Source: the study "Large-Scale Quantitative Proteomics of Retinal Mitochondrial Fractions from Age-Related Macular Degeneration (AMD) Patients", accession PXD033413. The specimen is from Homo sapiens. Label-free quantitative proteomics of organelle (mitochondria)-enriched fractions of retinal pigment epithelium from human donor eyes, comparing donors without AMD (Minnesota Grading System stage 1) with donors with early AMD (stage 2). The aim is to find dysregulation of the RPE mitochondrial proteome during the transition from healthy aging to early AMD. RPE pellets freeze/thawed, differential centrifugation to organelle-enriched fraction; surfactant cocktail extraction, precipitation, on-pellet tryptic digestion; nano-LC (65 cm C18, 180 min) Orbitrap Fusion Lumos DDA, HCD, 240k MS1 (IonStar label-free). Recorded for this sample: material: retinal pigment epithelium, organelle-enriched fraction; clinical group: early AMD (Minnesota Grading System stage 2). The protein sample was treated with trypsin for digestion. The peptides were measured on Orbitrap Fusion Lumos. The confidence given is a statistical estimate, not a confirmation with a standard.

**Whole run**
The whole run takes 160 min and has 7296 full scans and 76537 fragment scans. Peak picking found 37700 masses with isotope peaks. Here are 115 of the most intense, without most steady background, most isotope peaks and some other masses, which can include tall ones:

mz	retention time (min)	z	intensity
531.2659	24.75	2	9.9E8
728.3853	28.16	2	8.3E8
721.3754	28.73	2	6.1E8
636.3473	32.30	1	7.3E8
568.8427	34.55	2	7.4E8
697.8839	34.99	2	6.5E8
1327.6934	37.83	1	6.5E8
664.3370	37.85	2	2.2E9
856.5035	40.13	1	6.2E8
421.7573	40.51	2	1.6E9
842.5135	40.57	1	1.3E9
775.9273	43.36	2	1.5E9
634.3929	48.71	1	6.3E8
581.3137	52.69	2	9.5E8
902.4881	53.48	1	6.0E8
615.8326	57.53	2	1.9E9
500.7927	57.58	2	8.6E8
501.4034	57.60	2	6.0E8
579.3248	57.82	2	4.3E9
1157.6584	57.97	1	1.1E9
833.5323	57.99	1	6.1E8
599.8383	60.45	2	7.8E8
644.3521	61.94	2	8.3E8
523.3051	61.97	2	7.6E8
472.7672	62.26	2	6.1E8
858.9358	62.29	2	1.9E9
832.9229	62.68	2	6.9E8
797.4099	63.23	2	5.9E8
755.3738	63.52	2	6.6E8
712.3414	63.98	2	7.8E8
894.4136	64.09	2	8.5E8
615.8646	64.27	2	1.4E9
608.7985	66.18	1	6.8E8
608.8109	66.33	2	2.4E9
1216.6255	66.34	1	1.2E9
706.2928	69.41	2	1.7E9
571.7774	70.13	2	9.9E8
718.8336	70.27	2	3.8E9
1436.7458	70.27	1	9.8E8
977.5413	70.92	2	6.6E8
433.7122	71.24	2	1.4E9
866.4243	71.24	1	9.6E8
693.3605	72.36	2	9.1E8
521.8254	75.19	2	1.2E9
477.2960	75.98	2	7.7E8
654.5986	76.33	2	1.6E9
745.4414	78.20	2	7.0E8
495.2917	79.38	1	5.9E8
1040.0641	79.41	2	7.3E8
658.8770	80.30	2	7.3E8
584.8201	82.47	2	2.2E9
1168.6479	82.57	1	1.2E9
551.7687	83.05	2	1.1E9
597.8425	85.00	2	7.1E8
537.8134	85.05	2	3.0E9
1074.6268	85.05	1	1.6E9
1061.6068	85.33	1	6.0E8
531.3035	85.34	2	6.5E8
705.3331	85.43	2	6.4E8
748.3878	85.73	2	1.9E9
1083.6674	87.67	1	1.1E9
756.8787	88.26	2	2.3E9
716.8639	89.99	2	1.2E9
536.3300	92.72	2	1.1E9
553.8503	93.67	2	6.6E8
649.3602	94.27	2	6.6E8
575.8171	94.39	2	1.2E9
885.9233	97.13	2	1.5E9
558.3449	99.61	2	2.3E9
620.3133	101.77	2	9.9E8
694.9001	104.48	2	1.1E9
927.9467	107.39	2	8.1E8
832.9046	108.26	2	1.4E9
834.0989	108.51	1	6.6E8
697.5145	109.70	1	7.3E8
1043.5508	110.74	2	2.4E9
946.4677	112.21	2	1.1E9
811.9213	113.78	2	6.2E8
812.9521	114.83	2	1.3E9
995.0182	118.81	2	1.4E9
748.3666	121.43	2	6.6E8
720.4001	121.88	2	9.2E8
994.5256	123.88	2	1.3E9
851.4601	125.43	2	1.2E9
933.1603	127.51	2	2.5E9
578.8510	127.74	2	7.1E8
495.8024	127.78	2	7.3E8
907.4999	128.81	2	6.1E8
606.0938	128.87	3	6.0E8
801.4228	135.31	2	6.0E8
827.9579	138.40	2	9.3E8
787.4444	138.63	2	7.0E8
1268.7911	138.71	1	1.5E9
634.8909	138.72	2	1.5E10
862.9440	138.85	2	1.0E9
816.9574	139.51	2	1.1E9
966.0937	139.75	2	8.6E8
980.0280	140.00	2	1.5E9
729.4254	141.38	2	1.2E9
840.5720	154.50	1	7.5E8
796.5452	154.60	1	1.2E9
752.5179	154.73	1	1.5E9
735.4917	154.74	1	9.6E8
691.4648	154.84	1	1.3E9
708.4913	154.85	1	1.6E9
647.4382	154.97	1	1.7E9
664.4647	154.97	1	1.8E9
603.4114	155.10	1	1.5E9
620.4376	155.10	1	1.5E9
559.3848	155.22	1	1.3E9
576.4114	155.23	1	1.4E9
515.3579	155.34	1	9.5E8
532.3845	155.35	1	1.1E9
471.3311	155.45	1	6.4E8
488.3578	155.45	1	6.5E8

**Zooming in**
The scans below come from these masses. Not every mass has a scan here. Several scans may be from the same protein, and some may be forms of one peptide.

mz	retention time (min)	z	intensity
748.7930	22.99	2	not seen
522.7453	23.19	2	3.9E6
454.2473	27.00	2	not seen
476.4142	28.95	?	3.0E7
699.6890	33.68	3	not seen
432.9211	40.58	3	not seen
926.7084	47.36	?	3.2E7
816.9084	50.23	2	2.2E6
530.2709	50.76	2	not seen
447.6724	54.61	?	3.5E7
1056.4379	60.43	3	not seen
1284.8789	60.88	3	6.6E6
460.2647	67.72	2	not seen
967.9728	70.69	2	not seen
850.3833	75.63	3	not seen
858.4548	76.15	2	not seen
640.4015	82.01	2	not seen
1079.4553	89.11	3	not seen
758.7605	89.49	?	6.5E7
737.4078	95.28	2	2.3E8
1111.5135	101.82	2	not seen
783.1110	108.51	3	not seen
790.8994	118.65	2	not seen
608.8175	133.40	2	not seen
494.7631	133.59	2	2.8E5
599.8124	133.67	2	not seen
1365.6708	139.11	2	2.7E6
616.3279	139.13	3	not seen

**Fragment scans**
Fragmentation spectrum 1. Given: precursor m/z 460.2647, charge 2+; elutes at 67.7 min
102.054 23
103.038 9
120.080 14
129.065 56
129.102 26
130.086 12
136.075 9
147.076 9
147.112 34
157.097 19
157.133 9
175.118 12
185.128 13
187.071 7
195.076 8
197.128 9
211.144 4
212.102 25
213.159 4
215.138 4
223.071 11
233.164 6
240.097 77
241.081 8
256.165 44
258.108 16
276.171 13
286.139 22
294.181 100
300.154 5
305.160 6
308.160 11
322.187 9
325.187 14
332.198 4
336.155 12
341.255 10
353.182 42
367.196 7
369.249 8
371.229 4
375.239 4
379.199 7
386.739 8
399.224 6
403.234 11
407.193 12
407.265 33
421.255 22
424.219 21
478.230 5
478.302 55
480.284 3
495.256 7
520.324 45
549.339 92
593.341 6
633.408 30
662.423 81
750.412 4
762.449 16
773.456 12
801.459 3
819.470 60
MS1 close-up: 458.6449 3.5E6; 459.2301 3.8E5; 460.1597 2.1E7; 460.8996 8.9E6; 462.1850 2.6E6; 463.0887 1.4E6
Best candidate: EQLAAIFK - 0.99
Protein: Matrix-remodeling-associated protein 7 (MXRA7, P84157)
Fragment annotation: 102.054 -> a1, 120.080 -> imm. F, 129.102 -> y1-H2O, 130.086 -> y1-NH3, 147.112 -> y1, 157.133 -> internal LA-CO, 185.128 -> internal LA, 240.097 -> b2-H2O, 241.081 -> b2-NH3, 256.165 -> internal LAA, 258.108 -> b2, 276.171 -> y2-H2O, 294.181 -> y2, 332.198 -> internal AIF, 353.182 -> b3-H2O, 369.249 -> internal LAAI, 403.234 -> internal AAIF, 407.265 -> y3, 424.219 -> b4-H2O, 478.302 -> y4, 495.256 -> b5-H2O, 549.339 -> y5, 662.423 -> y6, 773.456 -> y7-NH3
Probably mixed in: VGEIVVFR (2+, m/z 459.77): 157.097 -> b2, 175.118 -> y1, 286.139 -> b3, 322.187 -> y2, 399.224 -> b4, 421.255 -> y3, 520.324 -> y4, 633.408 -> y5, 762.449 -> y6, 819.470 -> y7

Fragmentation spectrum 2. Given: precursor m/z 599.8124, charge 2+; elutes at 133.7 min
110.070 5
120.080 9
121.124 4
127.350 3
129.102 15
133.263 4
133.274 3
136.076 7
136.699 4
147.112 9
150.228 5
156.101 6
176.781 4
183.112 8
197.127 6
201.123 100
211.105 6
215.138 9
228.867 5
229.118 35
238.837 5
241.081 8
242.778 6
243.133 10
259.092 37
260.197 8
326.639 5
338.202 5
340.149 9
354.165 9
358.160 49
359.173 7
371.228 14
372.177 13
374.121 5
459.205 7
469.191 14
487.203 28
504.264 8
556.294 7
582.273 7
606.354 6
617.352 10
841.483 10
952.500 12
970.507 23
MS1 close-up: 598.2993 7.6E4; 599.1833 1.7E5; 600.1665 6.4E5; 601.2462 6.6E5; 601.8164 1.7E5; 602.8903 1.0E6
Best candidate: DIEE(-18.01)IIDELK - 0.60; DIE(-18.01)EIIDELK - 0.20
The doubt is over which residue is modified.
Protein: NADH dehydrogenase [ubiquinone] flavoprotein 2, mitochondrial (NDUFV2, P19404), if the peptide is right
Fragment annotation, taking the likeliest candidate: 129.102 -> y1-H2O, 147.112 -> y1, 201.123 -> a2, 211.105 -> b2-H2O, 215.138 -> internal IE-CO, 229.118 -> b2, 241.081 -> internal EE(-18.01), 243.133 -> internal IE, 260.197 -> y2, 340.149 -> b3-H2O, 354.165 -> internal IEE(-18.01), 358.160 -> b3, 371.228 -> y3-H2O, 469.191 -> b4, 504.264 -> y4, 582.273 -> b5, 617.352 -> y5, 952.500 -> y8-H2O, 970.507 -> y8

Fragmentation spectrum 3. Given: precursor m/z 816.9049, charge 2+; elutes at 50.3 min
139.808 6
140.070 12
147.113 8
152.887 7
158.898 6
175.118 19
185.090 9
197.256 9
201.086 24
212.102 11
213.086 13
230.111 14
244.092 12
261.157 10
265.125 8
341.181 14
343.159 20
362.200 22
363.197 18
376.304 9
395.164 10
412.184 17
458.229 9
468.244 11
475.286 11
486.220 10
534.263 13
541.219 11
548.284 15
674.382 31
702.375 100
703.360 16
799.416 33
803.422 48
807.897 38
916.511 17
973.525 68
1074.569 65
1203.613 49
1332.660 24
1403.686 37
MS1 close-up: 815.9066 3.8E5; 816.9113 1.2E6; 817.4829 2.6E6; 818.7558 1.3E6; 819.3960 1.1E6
Best candidate: QTAEETGLTPLETSR - 0.99
Protein: Cell division cycle protein 16 homolog (CDC16, Q13042)
Fragment annotation: 175.118 -> y1, 201.086 -> internal AE, 212.102 -> b2-H2O, 213.086 -> b2-NH3, 230.111 -> b2, 363.197 -> y3, 412.184 -> b4-H2O, 541.219 -> b5-H2O, 702.375 -> y6, 803.422 -> y7, 807.897 -> parent-H2O²⁺, 916.511 -> y8, 973.525 -> y9, 1074.569 -> y10, 1203.613 -> y11, 1332.660 -> y12, 1403.686 -> y13

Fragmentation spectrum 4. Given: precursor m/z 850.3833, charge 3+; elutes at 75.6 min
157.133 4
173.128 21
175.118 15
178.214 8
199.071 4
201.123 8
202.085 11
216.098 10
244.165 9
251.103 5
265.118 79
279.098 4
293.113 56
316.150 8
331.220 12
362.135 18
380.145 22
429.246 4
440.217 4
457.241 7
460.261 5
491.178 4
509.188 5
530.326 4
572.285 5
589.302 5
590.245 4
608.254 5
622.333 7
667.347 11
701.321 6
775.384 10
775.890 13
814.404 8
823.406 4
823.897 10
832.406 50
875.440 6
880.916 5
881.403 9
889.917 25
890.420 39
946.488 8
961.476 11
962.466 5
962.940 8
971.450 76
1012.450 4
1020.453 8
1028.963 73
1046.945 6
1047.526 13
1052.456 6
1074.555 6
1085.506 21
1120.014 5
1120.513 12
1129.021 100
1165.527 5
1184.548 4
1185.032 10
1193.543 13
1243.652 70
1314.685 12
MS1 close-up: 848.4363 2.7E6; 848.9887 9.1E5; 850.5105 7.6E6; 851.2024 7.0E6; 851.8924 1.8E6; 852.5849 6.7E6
Best candidate: YESLDYDNSENQLFLEEERR - 0.99
Protein: H(+)/Cl(-) exchange transporter 7 (CLCN7, P51798)
Fragment annotation: 173.128 -> internal SL-CO, 175.118 -> y1, 201.123 -> internal SL, 251.103 -> internal DY-CO, 265.118 -> a2, 279.098 -> internal DY, 293.113 -> b2, 316.150 -> internal SLD, 331.220 -> y2, 362.135 -> b3-H2O, 380.145 -> b3, 460.261 -> y3, 589.302 -> y4, 590.245 -> b5-H2O, 608.254 -> b5, 667.347 -> y10²⁺, 701.321 -> y5-NH3, 775.384 -> y12²⁺, 775.890 -> y12²⁺ 13C, 814.404 -> y6-NH3, 823.406 -> y13-H2O²⁺, 823.897 -> y13-NH3²⁺, 832.406 -> y13²⁺, 880.916 -> y14-H2O²⁺, 881.403 -> y14-NH3²⁺, 889.917 -> y14²⁺, 890.420 -> y14²⁺ 13C, 961.476 -> y7-NH3, 962.940 -> y15-NH3²⁺, 971.450 -> y15²⁺, 1020.453 -> y16-NH3²⁺, 1028.963 -> y16²⁺, 1074.555 -> y8-NH3, 1085.506 -> y17²⁺, 1120.014 -> y18-H2O²⁺, 1120.513 -> y18-NH3²⁺, 1129.021 -> y18²⁺, 1184.548 -> y19-H2O²⁺, 1185.032 -> y19-NH3²⁺, 1193.543 -> y19²⁺

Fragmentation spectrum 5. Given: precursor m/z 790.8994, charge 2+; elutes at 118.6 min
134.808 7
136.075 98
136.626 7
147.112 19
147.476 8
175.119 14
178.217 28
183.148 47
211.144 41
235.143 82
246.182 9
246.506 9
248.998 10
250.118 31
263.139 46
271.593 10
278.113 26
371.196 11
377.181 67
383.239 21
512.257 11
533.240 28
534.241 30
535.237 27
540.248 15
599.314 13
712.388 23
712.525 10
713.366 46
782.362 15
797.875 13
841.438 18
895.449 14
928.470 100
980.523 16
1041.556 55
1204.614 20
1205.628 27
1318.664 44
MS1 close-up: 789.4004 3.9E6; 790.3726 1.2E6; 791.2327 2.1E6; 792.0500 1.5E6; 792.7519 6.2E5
Best candidate: YVNYLSELSEHVK - 0.99
Protein: Rho GTPase-activating protein 1 (ARHGAP1, Q07960)
Fragment annotation: 136.075 -> imm. Y, 147.112 -> y1, 235.143 -> a2, 246.182 -> y2, 250.118 -> internal NY-CO, 263.139 -> b2, 278.113 -> internal NY, 377.181 -> b3, 383.239 -> y3, 540.248 -> b4, 599.314 -> y5, 712.388 -> y6, 841.438 -> y7, 928.470 -> y8, 1041.556 -> y9, 1204.614 -> y10, 1205.628 -> y10 13C, 1318.664 -> y11

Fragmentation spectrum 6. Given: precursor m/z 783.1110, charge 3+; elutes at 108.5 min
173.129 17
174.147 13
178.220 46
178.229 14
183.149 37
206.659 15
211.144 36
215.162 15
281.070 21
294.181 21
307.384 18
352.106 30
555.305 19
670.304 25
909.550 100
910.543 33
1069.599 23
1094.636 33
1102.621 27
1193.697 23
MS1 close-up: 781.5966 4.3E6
Best candidate: unassigned

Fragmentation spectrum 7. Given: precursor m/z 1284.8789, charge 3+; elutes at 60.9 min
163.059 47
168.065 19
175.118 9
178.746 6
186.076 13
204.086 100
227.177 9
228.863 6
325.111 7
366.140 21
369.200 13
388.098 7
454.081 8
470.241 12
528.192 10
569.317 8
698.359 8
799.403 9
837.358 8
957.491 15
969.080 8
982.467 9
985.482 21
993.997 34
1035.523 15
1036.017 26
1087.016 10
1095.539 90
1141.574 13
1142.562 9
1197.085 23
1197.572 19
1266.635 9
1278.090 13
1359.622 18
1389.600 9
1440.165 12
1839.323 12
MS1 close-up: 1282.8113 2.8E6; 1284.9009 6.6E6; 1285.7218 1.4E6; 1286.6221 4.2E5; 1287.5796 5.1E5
Best candidate: ILLTC(+57.02)SLN(+1864.63)DSATEVTGHR with an M+1 precursor - 0.90
Protein: Basigin (BSG, P35613)
Fragment annotation: 168.065 -> oxonium HexNAc-2H2O, 175.118 -> y1, 186.076 -> oxonium HexNAc-H2O, 204.086 -> oxonium HexNAc, 227.177 -> b2, 366.140 -> oxonium HexHexNAc, 369.200 -> y3, 470.241 -> y4, 528.192 -> oxonium Hex2HexNAc, 569.317 -> y5, 698.359 -> y6, 799.403 -> y7, 957.491 -> y9, 993.997 -> Y0²⁺, 1095.539 -> Y1²⁺, 1197.085 -> Y2²⁺, 1278.090 -> Y3²⁺, 1440.165 -> Y5²⁺

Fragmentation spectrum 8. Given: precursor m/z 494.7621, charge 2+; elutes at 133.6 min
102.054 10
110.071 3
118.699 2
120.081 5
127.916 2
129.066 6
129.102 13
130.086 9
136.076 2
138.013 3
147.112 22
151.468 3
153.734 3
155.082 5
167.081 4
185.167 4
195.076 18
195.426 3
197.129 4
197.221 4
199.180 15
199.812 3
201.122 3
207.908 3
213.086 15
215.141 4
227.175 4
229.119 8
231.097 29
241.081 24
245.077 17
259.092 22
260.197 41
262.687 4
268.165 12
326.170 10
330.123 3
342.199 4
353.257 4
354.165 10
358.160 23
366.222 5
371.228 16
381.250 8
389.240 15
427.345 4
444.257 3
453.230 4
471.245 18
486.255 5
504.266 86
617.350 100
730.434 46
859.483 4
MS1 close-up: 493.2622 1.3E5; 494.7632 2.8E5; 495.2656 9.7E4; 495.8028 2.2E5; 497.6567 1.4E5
Best candidate: EEIIDELK - 0.99
Protein: NADH dehydrogenase [ubiquinone] flavoprotein 2, mitochondrial (NDUFV2, P19404)
Fragment annotation: 102.054 -> a1, 129.102 -> y1-H2O, 130.086 -> y1-NH3, 147.112 -> y1, 199.180 -> internal II-CO, 201.122 -> internal ID-CO, 227.175 -> internal II, 229.119 -> internal ID, 231.097 -> a2, 241.081 -> b2-H2O, 245.077 -> internal DE, 259.092 -> b2, 260.197 -> y2, 354.165 -> b3-H2O, 358.160 -> internal IDE, 371.228 -> y3-H2O, 389.240 -> y3, 471.245 -> internal EIID, 486.255 -> y4-H2O, 504.266 -> y4, 617.350 -> y5, 730.434 -> y6, 859.483 -> y7

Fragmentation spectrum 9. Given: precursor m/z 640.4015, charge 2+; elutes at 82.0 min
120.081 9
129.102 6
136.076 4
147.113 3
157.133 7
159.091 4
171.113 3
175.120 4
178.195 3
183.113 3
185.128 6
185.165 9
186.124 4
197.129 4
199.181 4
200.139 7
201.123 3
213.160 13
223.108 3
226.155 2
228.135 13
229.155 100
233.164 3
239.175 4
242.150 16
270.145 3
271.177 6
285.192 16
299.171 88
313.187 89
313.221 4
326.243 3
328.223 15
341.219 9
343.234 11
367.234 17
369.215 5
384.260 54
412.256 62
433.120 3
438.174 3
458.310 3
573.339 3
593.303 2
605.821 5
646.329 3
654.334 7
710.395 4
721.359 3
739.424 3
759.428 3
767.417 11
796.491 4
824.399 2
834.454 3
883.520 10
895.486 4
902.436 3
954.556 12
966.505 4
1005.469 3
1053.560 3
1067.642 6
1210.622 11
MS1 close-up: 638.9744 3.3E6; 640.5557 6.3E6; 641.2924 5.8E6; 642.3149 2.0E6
Best candidate: VLIASGVPTVPVK - 0.99
Protein: E3 ubiquitin-protein ligase DTX4 (DTX4, Q9Y2E6)
Fragment annotation: 129.102 -> y1-H2O, 147.113 -> y1, 185.165 -> a2, 213.160 -> b2, 229.155 -> y2-NH3, 326.243 -> b3, 343.234 -> y3, 796.491 -> y8, 883.520 -> y9, 954.556 -> y10, 1067.642 -> y11

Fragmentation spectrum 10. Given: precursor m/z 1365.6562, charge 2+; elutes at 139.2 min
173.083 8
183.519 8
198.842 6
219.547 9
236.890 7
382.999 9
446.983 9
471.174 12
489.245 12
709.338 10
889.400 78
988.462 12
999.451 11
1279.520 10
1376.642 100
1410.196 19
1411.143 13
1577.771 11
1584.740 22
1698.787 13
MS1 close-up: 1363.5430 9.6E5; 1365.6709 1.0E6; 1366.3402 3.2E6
Best candidate: LLSYMGLDFNSLPYQVPTSDEGGAR - 0.60
Protein: Calcium-binding and coiled-coil domain-containing protein 2 (CALCOCO2, Q13137), if the peptide is right
Fragment annotation: 489.245 -> y5, 889.400 -> y9, 988.462 -> y10, 1376.642 -> y13

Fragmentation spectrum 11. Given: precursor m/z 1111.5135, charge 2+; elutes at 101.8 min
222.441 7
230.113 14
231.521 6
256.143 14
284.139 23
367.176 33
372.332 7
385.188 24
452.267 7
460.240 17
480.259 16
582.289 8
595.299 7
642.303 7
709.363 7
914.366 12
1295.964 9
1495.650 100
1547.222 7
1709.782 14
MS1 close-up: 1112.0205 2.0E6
Best candidate: TQPWTIPANEAVC(+57.02)YMPESK - 0.90
Protein: Isoleucine--tRNA ligase, mitochondrial (IARS2, Q9NSE4)
Fragment annotation: 230.113 -> b2, 256.143 -> internal PW-CO, 284.139 -> internal PW, 367.176 -> internal PWT-H2O, 385.188 -> internal PWT, 460.240 -> y4, 582.289 -> internal PANEAV, 709.363 -> b6-H2O, 914.366 -> y7, 1495.650 -> y13, 1709.782 -> y15

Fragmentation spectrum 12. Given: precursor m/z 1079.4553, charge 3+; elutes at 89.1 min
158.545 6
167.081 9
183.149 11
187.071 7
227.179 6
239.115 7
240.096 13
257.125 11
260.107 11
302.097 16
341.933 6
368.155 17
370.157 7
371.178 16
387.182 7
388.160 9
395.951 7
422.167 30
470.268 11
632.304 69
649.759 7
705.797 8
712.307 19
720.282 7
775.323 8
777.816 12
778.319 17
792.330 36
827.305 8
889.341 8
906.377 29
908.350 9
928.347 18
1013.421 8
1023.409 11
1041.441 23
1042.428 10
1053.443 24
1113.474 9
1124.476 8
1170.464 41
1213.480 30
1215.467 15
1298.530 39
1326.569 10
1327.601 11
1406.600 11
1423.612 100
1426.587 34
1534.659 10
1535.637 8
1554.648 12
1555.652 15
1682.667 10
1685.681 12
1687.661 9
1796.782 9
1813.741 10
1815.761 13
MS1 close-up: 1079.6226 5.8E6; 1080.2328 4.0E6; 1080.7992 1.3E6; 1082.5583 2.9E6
Best candidate: ADDIC(+57.02)DHTLEQQQMQPLC(+57.02)FNC(+57.02)PIC(+57.02)DK - 0.99
Protein: Calcium-binding and coiled-coil domain-containing protein 2 (CALCOCO2, Q13137)
Fragment annotation: 187.071 -> b2, 239.115 -> internal HT, 257.125 -> internal QQ, 260.107 -> internal QM, 302.097 -> b3, 388.160 -> y6-NH3²⁺, 422.167 -> y3, 632.304 -> y5, 649.759 -> b11²⁺, 712.307 -> y11²⁺, 775.323 -> y6-NH3, 777.816 -> b13²⁺, 778.319 -> b13²⁺ 13C, 792.330 -> y6, 827.305 -> b7, 889.341 -> y7-NH3, 906.377 -> y7, 928.347 -> b8, 1023.409 -> b9-H2O, 1041.441 -> b9, 1053.443 -> y8, 1170.464 -> b10, 1213.480 -> y9, 1298.530 -> b11, 1326.569 -> y10, 1406.600 -> y11-NH3, 1423.612 -> y11, 1426.587 -> b12, 1534.659 -> y12-NH3, 1554.648 -> b13, 1555.652 -> b13 13C, 1685.681 -> b14, 1813.741 -> b15

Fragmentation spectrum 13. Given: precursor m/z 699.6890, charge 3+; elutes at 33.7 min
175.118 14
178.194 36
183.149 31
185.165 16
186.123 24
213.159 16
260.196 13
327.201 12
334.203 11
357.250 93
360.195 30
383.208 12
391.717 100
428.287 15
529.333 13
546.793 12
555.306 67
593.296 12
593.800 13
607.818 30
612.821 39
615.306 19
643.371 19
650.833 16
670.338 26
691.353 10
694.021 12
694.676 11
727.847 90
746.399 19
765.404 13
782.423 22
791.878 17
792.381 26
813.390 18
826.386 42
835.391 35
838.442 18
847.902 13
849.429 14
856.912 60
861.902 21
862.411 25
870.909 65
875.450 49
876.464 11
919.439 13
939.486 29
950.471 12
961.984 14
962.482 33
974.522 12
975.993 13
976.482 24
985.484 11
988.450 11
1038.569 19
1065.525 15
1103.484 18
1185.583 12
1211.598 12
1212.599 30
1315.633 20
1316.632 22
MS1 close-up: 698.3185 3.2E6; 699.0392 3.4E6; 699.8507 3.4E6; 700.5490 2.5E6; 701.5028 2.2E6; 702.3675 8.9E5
Best candidate: RRKPEDVLDDDDAGSAPLK - 0.99
Protein: Basigin (BSG, P35613)
Fragment annotation: 185.165 -> internal VL-CO, 213.159 -> internal VL, 260.196 -> y2, 334.203 -> b5²⁺, 357.250 -> y3, 383.208 -> b6-NH3²⁺, 391.717 -> b6²⁺, 428.287 -> y4, 546.793 -> b9-NH3²⁺, 555.306 -> b9²⁺, 612.821 -> b10²⁺, 643.371 -> y7, 670.338 -> b11²⁺, 694.021 -> parent-NH3³⁺, 727.847 -> b12²⁺, 765.404 -> b6-NH3, 782.423 -> b6, 791.878 -> b14²⁺, 792.381 -> b14²⁺ 13C, 826.386 -> b15-H2O²⁺, 835.391 -> b15²⁺, 861.902 -> b16-H2O²⁺, 862.411 -> b16-H2O²⁺ 13C, 870.909 -> b16²⁺, 919.439 -> b17²⁺, 961.984 -> y18-H2O²⁺, 962.482 -> y18-H2O²⁺ 13C, 988.450 -> y10, 1103.484 -> y11, 1315.633 -> y13, 1316.632 -> y13 13C

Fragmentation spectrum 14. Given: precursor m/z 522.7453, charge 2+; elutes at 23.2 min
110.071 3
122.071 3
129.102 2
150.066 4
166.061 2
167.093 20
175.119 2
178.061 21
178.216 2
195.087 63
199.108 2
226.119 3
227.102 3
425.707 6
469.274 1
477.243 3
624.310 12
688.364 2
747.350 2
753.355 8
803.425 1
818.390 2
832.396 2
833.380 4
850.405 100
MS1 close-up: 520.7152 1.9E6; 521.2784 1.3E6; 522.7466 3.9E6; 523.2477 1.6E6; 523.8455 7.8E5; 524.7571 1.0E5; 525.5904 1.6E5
Best candidate: GHPEFSTNR - 0.99
Protein: Ubiquitin carboxyl-terminal hydrolase 5 (USP5, P45974)
Fragment annotation: 110.071 -> imm. H, 167.093 -> a2, 175.119 -> y1, 195.087 -> b2, 199.108 -> internal PE-CO, 227.102 -> internal PE, 425.707 -> y7²⁺, 477.243 -> y4, 624.310 -> y5, 753.355 -> y6, 832.396 -> y7-H2O, 833.380 -> y7-NH3, 850.405 -> y7

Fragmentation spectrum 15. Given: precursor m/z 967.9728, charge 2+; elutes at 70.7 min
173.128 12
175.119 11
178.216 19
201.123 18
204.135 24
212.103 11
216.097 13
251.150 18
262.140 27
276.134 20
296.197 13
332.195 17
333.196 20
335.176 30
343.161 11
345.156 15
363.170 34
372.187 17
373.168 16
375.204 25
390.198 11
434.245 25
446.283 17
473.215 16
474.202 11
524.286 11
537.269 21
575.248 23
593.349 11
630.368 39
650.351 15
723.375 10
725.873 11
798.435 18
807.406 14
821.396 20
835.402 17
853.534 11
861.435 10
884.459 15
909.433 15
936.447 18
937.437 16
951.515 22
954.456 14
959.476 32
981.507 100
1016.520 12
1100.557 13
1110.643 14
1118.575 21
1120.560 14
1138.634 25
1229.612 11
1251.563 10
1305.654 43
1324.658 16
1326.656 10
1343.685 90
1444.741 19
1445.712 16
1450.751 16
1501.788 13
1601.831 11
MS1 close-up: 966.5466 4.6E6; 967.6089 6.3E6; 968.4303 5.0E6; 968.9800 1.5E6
Best candidate: QSFQTPQHPSFLFQDK - 0.99
Protein: Galectin-3-binding protein (LGALS3BP, Q08380)
Fragment annotation: 216.097 -> b2, 262.140 -> y2, 276.134 -> internal FQ, 335.176 -> a3, 345.156 -> b3-H2O, 363.170 -> b3, 372.187 -> y3-H2O, 373.168 -> y3-NH3, 390.198 -> y3, 473.215 -> b4-H2O, 474.202 -> b4-NH3, 537.269 -> y4, 575.248 -> b5-NH3, 650.351 -> y5, 884.459 -> y7, 936.447 -> b8-H2O, 937.437 -> b8-NH3, 954.456 -> b8, 959.476 -> parent-NH3²⁺, 981.507 -> y8, 1100.557 -> y9-H2O, 1118.575 -> y9, 1229.612 -> y10-NH3, 1326.656 -> y11-NH3, 1343.685 -> y11, 1444.741 -> y12

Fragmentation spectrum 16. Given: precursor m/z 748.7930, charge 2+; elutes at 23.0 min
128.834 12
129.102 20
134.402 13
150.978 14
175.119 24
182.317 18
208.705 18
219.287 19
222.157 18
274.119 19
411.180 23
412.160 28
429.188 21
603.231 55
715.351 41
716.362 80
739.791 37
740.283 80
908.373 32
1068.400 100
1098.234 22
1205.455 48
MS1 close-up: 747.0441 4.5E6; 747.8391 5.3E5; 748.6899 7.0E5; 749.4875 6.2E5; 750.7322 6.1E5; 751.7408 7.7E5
Best candidate: QYHC(+57.02)ENC(+57.02)GIC(+57.02)R - 0.90
Protein: RING finger and CHY zinc finger domain-containing protein 1 (RCHY1, Q96PM5)
Fragment annotation: 175.119 -> y1, 274.119 -> b2-H2O, 411.180 -> b3-H2O, 412.160 -> b3-NH3, 429.188 -> b3, 603.231 -> y9²⁺, 739.791 -> parent-H2O²⁺, 740.283 -> parent-NH3²⁺, 908.373 -> y7, 1068.400 -> y8, 1205.455 -> y9

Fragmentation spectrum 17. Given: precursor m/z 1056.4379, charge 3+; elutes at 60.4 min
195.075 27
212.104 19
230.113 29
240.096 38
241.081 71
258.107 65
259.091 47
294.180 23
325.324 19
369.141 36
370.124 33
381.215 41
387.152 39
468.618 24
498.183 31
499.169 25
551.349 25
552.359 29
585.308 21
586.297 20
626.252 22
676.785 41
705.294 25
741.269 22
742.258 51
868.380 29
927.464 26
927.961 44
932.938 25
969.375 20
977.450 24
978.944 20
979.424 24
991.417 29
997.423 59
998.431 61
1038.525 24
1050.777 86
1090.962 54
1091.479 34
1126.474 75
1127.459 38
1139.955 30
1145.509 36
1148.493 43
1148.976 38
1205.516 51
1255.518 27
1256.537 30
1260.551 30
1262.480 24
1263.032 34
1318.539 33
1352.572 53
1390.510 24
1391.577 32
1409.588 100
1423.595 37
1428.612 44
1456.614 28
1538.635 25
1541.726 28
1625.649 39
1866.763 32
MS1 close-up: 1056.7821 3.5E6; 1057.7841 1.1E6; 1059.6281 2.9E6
Best candidate: QEEEQDLDGEKGPSSEGPEEED(-18.01)GEGFSFK - 0.70; QEEEQDLDGEKGPSSEGPEEEDGE(-18.01)GFSFK - 0.15
The doubt is over which residue is modified.
Protein: Matrix-remodeling-associated protein 7 (MXRA7, P84157)
Fragment annotation, taking the likeliest candidate: 230.113 -> a2, 240.096 -> b2-H2O, 241.081 -> b2-NH3, 258.107 -> b2, 259.091 -> internal EE, 294.180 -> y2, 369.141 -> b3-H2O, 370.124 -> b3-NH3, 381.215 -> y3, 387.152 -> b3, 498.183 -> b4-H2O, 499.169 -> b4-NH3, 585.308 -> y5, 626.252 -> b5-H2O, 676.785 -> y12²⁺, 705.294 -> y13²⁺, 741.269 -> b6-H2O, 742.258 -> b6-NH3, 868.380 -> y8, 969.375 -> b8-H2O, 979.424 -> y9-H2O, 997.423 -> y9, 998.431 -> y9 13C, 1050.777 -> parent-NH3³⁺, 1090.962 -> y21²⁺, 1126.474 -> y10, 1139.955 -> y22-NH3²⁺, 1148.493 -> y22²⁺, 1255.518 -> y11, 1352.572 -> y12, 1391.577 -> y13-H2O, 1409.588 -> y13, 1538.635 -> y14, 1625.649 -> y15, 1866.763 -> y18

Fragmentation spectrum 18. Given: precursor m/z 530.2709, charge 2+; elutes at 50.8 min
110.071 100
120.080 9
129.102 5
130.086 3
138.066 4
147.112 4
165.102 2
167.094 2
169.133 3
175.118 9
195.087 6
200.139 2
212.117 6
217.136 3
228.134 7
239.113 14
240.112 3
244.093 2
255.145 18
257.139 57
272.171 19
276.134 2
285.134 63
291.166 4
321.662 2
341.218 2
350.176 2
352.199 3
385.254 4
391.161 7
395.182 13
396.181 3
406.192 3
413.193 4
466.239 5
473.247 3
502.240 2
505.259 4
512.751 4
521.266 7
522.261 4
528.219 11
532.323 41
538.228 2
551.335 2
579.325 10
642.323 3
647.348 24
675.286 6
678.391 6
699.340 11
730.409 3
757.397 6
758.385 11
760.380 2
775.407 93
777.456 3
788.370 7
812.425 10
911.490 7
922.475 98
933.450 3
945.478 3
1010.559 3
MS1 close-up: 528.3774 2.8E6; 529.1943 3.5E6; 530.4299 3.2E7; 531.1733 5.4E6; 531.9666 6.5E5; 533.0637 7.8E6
Best candidate: HFQDFIPR - 0.99
Protein: Transmembrane protein 135 (TMEM135, Q86UB9)
Fragment annotation: 110.071 -> imm. H, 120.080 -> imm. F, 175.118 -> y1, 244.093 -> internal QD, 255.145 -> y2-NH3, 257.139 -> a2, 272.171 -> y2, 276.134 -> internal FQ, 285.134 -> b2, 385.254 -> y3, 391.161 -> internal FQD, 395.182 -> b3-H2O, 413.193 -> b3, 521.266 -> parent-H2O²⁺, 528.219 -> b4, 532.323 -> y4, 538.228 -> internal FQDF, 647.348 -> y5, 675.286 -> b5, 757.397 -> y6-H2O, 758.385 -> y6-NH3, 760.380 -> a6, 775.407 -> y6, 788.370 -> b6, 922.475 -> y7

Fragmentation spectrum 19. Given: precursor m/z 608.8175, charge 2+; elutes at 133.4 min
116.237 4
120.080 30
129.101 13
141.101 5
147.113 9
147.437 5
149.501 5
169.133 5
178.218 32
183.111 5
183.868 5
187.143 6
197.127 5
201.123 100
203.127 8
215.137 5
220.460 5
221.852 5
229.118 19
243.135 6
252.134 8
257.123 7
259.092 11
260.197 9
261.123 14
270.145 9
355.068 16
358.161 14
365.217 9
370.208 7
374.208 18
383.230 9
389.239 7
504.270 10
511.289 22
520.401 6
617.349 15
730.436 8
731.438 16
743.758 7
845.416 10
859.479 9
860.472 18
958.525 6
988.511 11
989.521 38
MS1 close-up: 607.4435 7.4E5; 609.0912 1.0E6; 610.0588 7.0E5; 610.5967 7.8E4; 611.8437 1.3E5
Compared with scan 8, this peptide measures about 228.11 Da heavier. Shared peaks include scan 8's y1, y2, y3, y4, y5, y6 and y7.
Best candidate: DIEEIIDELK - 0.99
Protein: NADH dehydrogenase [ubiquinone] flavoprotein 2, mitochondrial (NDUFV2, P19404)
Fragment annotation: 129.101 -> y1-H2O, 147.113 -> y1, 201.123 -> a2, 229.118 -> b2, 260.197 -> y2, 358.161 -> b3, 389.239 -> y3, 504.270 -> y4, 617.349 -> y5, 730.436 -> y6, 859.479 -> y7, 988.511 -> y8

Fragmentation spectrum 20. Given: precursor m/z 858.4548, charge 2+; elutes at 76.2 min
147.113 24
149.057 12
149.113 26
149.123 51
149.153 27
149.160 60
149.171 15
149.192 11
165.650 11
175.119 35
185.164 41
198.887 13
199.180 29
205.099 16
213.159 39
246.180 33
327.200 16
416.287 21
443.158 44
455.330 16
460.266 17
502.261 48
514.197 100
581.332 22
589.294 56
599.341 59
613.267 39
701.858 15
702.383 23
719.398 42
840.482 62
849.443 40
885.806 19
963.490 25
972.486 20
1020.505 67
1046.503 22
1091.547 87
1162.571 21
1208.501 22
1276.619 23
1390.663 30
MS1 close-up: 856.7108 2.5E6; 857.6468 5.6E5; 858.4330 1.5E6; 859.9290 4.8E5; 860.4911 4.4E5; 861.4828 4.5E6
Best candidate: IVINNAAGNFISPTER - 0.99
Protein: 2,4-dienoyl-CoA reductase [(3E)-enoyl-CoA-producing], mitochondrial (DECR1, Q16698)
Fragment annotation: 175.119 -> y1, 185.164 -> a2, 213.159 -> b2, 327.200 -> internal VIN, 502.261 -> y4, 589.294 -> y5, 702.383 -> y6, 849.443 -> y7, 963.490 -> y8, 1020.505 -> y9, 1091.547 -> y10, 1162.571 -> y11, 1276.619 -> y12, 1390.663 -> y13

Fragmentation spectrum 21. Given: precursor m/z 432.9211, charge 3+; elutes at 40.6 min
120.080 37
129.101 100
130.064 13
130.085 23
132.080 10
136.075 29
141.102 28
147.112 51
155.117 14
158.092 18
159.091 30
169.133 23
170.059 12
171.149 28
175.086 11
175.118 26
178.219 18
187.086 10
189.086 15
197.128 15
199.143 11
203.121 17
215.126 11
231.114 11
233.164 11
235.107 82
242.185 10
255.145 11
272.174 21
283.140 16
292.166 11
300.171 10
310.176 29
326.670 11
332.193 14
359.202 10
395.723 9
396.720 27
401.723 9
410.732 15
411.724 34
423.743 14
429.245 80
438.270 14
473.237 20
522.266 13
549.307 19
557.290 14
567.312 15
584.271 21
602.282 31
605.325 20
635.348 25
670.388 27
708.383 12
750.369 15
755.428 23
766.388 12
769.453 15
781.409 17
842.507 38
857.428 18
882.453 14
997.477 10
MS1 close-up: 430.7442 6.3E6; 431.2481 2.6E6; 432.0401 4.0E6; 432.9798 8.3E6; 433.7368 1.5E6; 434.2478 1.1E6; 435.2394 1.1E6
Best candidate: VVLKEDALPGQK - 0.99
Protein: Basigin (BSG, P35613)
Fragment annotation: 129.101 -> y1-H2O, 130.085 -> y1-NH3, 147.112 -> y1, 171.149 -> a2, 199.143 -> b2, 215.126 -> y4²⁺, 332.193 -> y3, 429.245 -> y4, 567.312 -> b11-NH3²⁺, 755.428 -> b7, 857.428 -> y8

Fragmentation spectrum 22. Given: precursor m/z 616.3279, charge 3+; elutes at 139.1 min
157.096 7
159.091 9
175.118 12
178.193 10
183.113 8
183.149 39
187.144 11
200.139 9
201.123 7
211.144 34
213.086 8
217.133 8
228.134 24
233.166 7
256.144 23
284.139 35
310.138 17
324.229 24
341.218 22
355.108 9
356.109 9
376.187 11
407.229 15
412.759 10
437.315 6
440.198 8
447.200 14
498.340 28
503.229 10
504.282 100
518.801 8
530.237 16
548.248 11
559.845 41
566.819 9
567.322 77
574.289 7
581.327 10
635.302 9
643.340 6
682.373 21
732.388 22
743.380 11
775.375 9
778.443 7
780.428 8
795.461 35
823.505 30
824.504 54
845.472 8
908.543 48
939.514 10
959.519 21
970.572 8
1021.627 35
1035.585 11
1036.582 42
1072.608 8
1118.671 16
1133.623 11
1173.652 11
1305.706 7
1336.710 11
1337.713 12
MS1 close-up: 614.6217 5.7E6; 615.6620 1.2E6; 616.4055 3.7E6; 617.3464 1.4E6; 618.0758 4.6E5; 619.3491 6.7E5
Best candidate: GAVPWYTINLDLPPYK - 0.99
Protein: Acid ceramidase (ASAH1, Q13510)
Fragment annotation: 159.091 -> imm. W, 200.139 -> a3, 228.134 -> b3, 341.218 -> internal INL, 407.229 -> y3, 447.200 -> internal PWY, 504.282 -> y4, 548.248 -> internal PWYT, 732.388 -> y6, 775.375 -> b7, 845.472 -> y7, 959.519 -> y8, 1072.608 -> y9, 1173.652 -> y10, 1336.710 -> y11, 1337.713 -> y11 13C

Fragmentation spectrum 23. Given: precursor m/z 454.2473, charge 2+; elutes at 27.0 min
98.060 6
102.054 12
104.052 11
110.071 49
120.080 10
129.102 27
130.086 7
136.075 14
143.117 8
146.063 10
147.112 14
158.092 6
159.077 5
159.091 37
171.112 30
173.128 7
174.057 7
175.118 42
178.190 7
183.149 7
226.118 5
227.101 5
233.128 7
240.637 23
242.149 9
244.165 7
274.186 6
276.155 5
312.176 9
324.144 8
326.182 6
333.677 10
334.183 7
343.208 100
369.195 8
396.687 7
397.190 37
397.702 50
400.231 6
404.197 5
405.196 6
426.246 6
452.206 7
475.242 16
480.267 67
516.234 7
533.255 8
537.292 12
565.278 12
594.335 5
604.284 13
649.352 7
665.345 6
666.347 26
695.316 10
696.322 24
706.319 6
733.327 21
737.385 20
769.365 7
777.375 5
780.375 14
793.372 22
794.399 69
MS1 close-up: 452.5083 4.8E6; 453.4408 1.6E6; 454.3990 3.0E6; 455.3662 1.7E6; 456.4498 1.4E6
Best candidate: IGAWHPAR - 0.99
Protein: Large ribosomal subunit protein uL3 (RPL3, P39023) (or a close relative)
Fragment annotation: 110.071 -> imm. H, 143.117 -> a2, 158.092 -> y1-NH3, 159.091 -> imm. W, 171.112 -> b2, 175.118 -> y1, 240.637 -> y4²⁺, 242.149 -> b3, 324.144 -> internal WH, 326.182 -> y3-NH3, 333.677 -> y5²⁺, 343.208 -> y3, 369.195 -> y6²⁺, 397.702 -> y7²⁺, 452.206 -> internal GAWH, 480.267 -> y4, 666.347 -> y5, 737.385 -> y6, 777.375 -> y7-NH3, 794.399 -> y7

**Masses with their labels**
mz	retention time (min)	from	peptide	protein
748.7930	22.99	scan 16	QYHC(+57.02)ENC(+57.02)GIC(+57.02)R	RCHY1
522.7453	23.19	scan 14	GHPEFSTNR	USP5
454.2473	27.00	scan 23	IGAWHPAR	RPL3 (or a close relative)
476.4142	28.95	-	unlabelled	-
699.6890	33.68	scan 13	RRKPEDVLDDDDAGSAPLK	BSG
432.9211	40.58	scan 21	VVLKEDALPGQK	BSG
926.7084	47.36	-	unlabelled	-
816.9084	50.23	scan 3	QTAEETGLTPLETSR	CDC16
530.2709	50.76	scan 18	HFQDFIPR	TMEM135
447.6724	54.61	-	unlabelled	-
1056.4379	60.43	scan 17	QEEEQDLDGEKGPSSEGPEEED(-18.01)GEGFSFK (site uncertain)	MXRA7
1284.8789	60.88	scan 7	ILLTC(+57.02)SLN(+1864.63)DSATEVTGHR with an M+1 precursor	BSG
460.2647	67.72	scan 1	EQLAAIFK	MXRA7
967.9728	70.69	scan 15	QSFQTPQHPSFLFQDK	LGALS3BP
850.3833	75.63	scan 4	YESLDYDNSENQLFLEEERR	CLCN7
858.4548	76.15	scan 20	IVINNAAGNFISPTER	DECR1
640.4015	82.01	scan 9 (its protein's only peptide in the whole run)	VLIASGVPTVPVK	DTX4 (rests on one peptide)
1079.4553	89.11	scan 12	ADDIC(+57.02)DHTLEQQQMQPLC(+57.02)FNC(+57.02)PIC(+57.02)DK	CALCOCO2
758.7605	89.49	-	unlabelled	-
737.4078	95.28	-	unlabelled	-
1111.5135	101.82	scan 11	TQPWTIPANEAVC(+57.02)YMPESK	IARS2
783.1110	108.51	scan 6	unlabelled	-
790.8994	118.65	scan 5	YVNYLSELSEHVK	ARHGAP1
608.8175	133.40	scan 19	DIEEIIDELK	NDUFV2
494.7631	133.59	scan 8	EEIIDELK	NDUFV2
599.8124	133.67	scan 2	DIEE(-18.01)IIDELK (uncertain)	NDUFV2, if the peptide is right
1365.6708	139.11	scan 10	LLSYMGLDFNSLPYQVPTSDEGGAR (uncertain)	CALCOCO2, if the peptide is right
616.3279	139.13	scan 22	GAVPWYTINLDLPPYK	ASAH1

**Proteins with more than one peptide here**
- Scans 1 and 17: 2 peptides of Matrix-remodeling-associated protein 7 (MXRA7, P84157). These scans cover residues 114-142 and 171-178 of its 204 residues.
- Scans 7, 13 and 21: 3 peptides of Basigin (BSG, P35613). These scans cover residues 153-170, 176-187 and 348-366 of its 385 residues.
- Scans 8 and 19: 2 peptides of NADH dehydrogenase [ubiquinone] flavoprotein 2, mitochondrial (NDUFV2, P19404). These scans cover residues 200-209 of its 249 residues. Scan 2 may belong here too.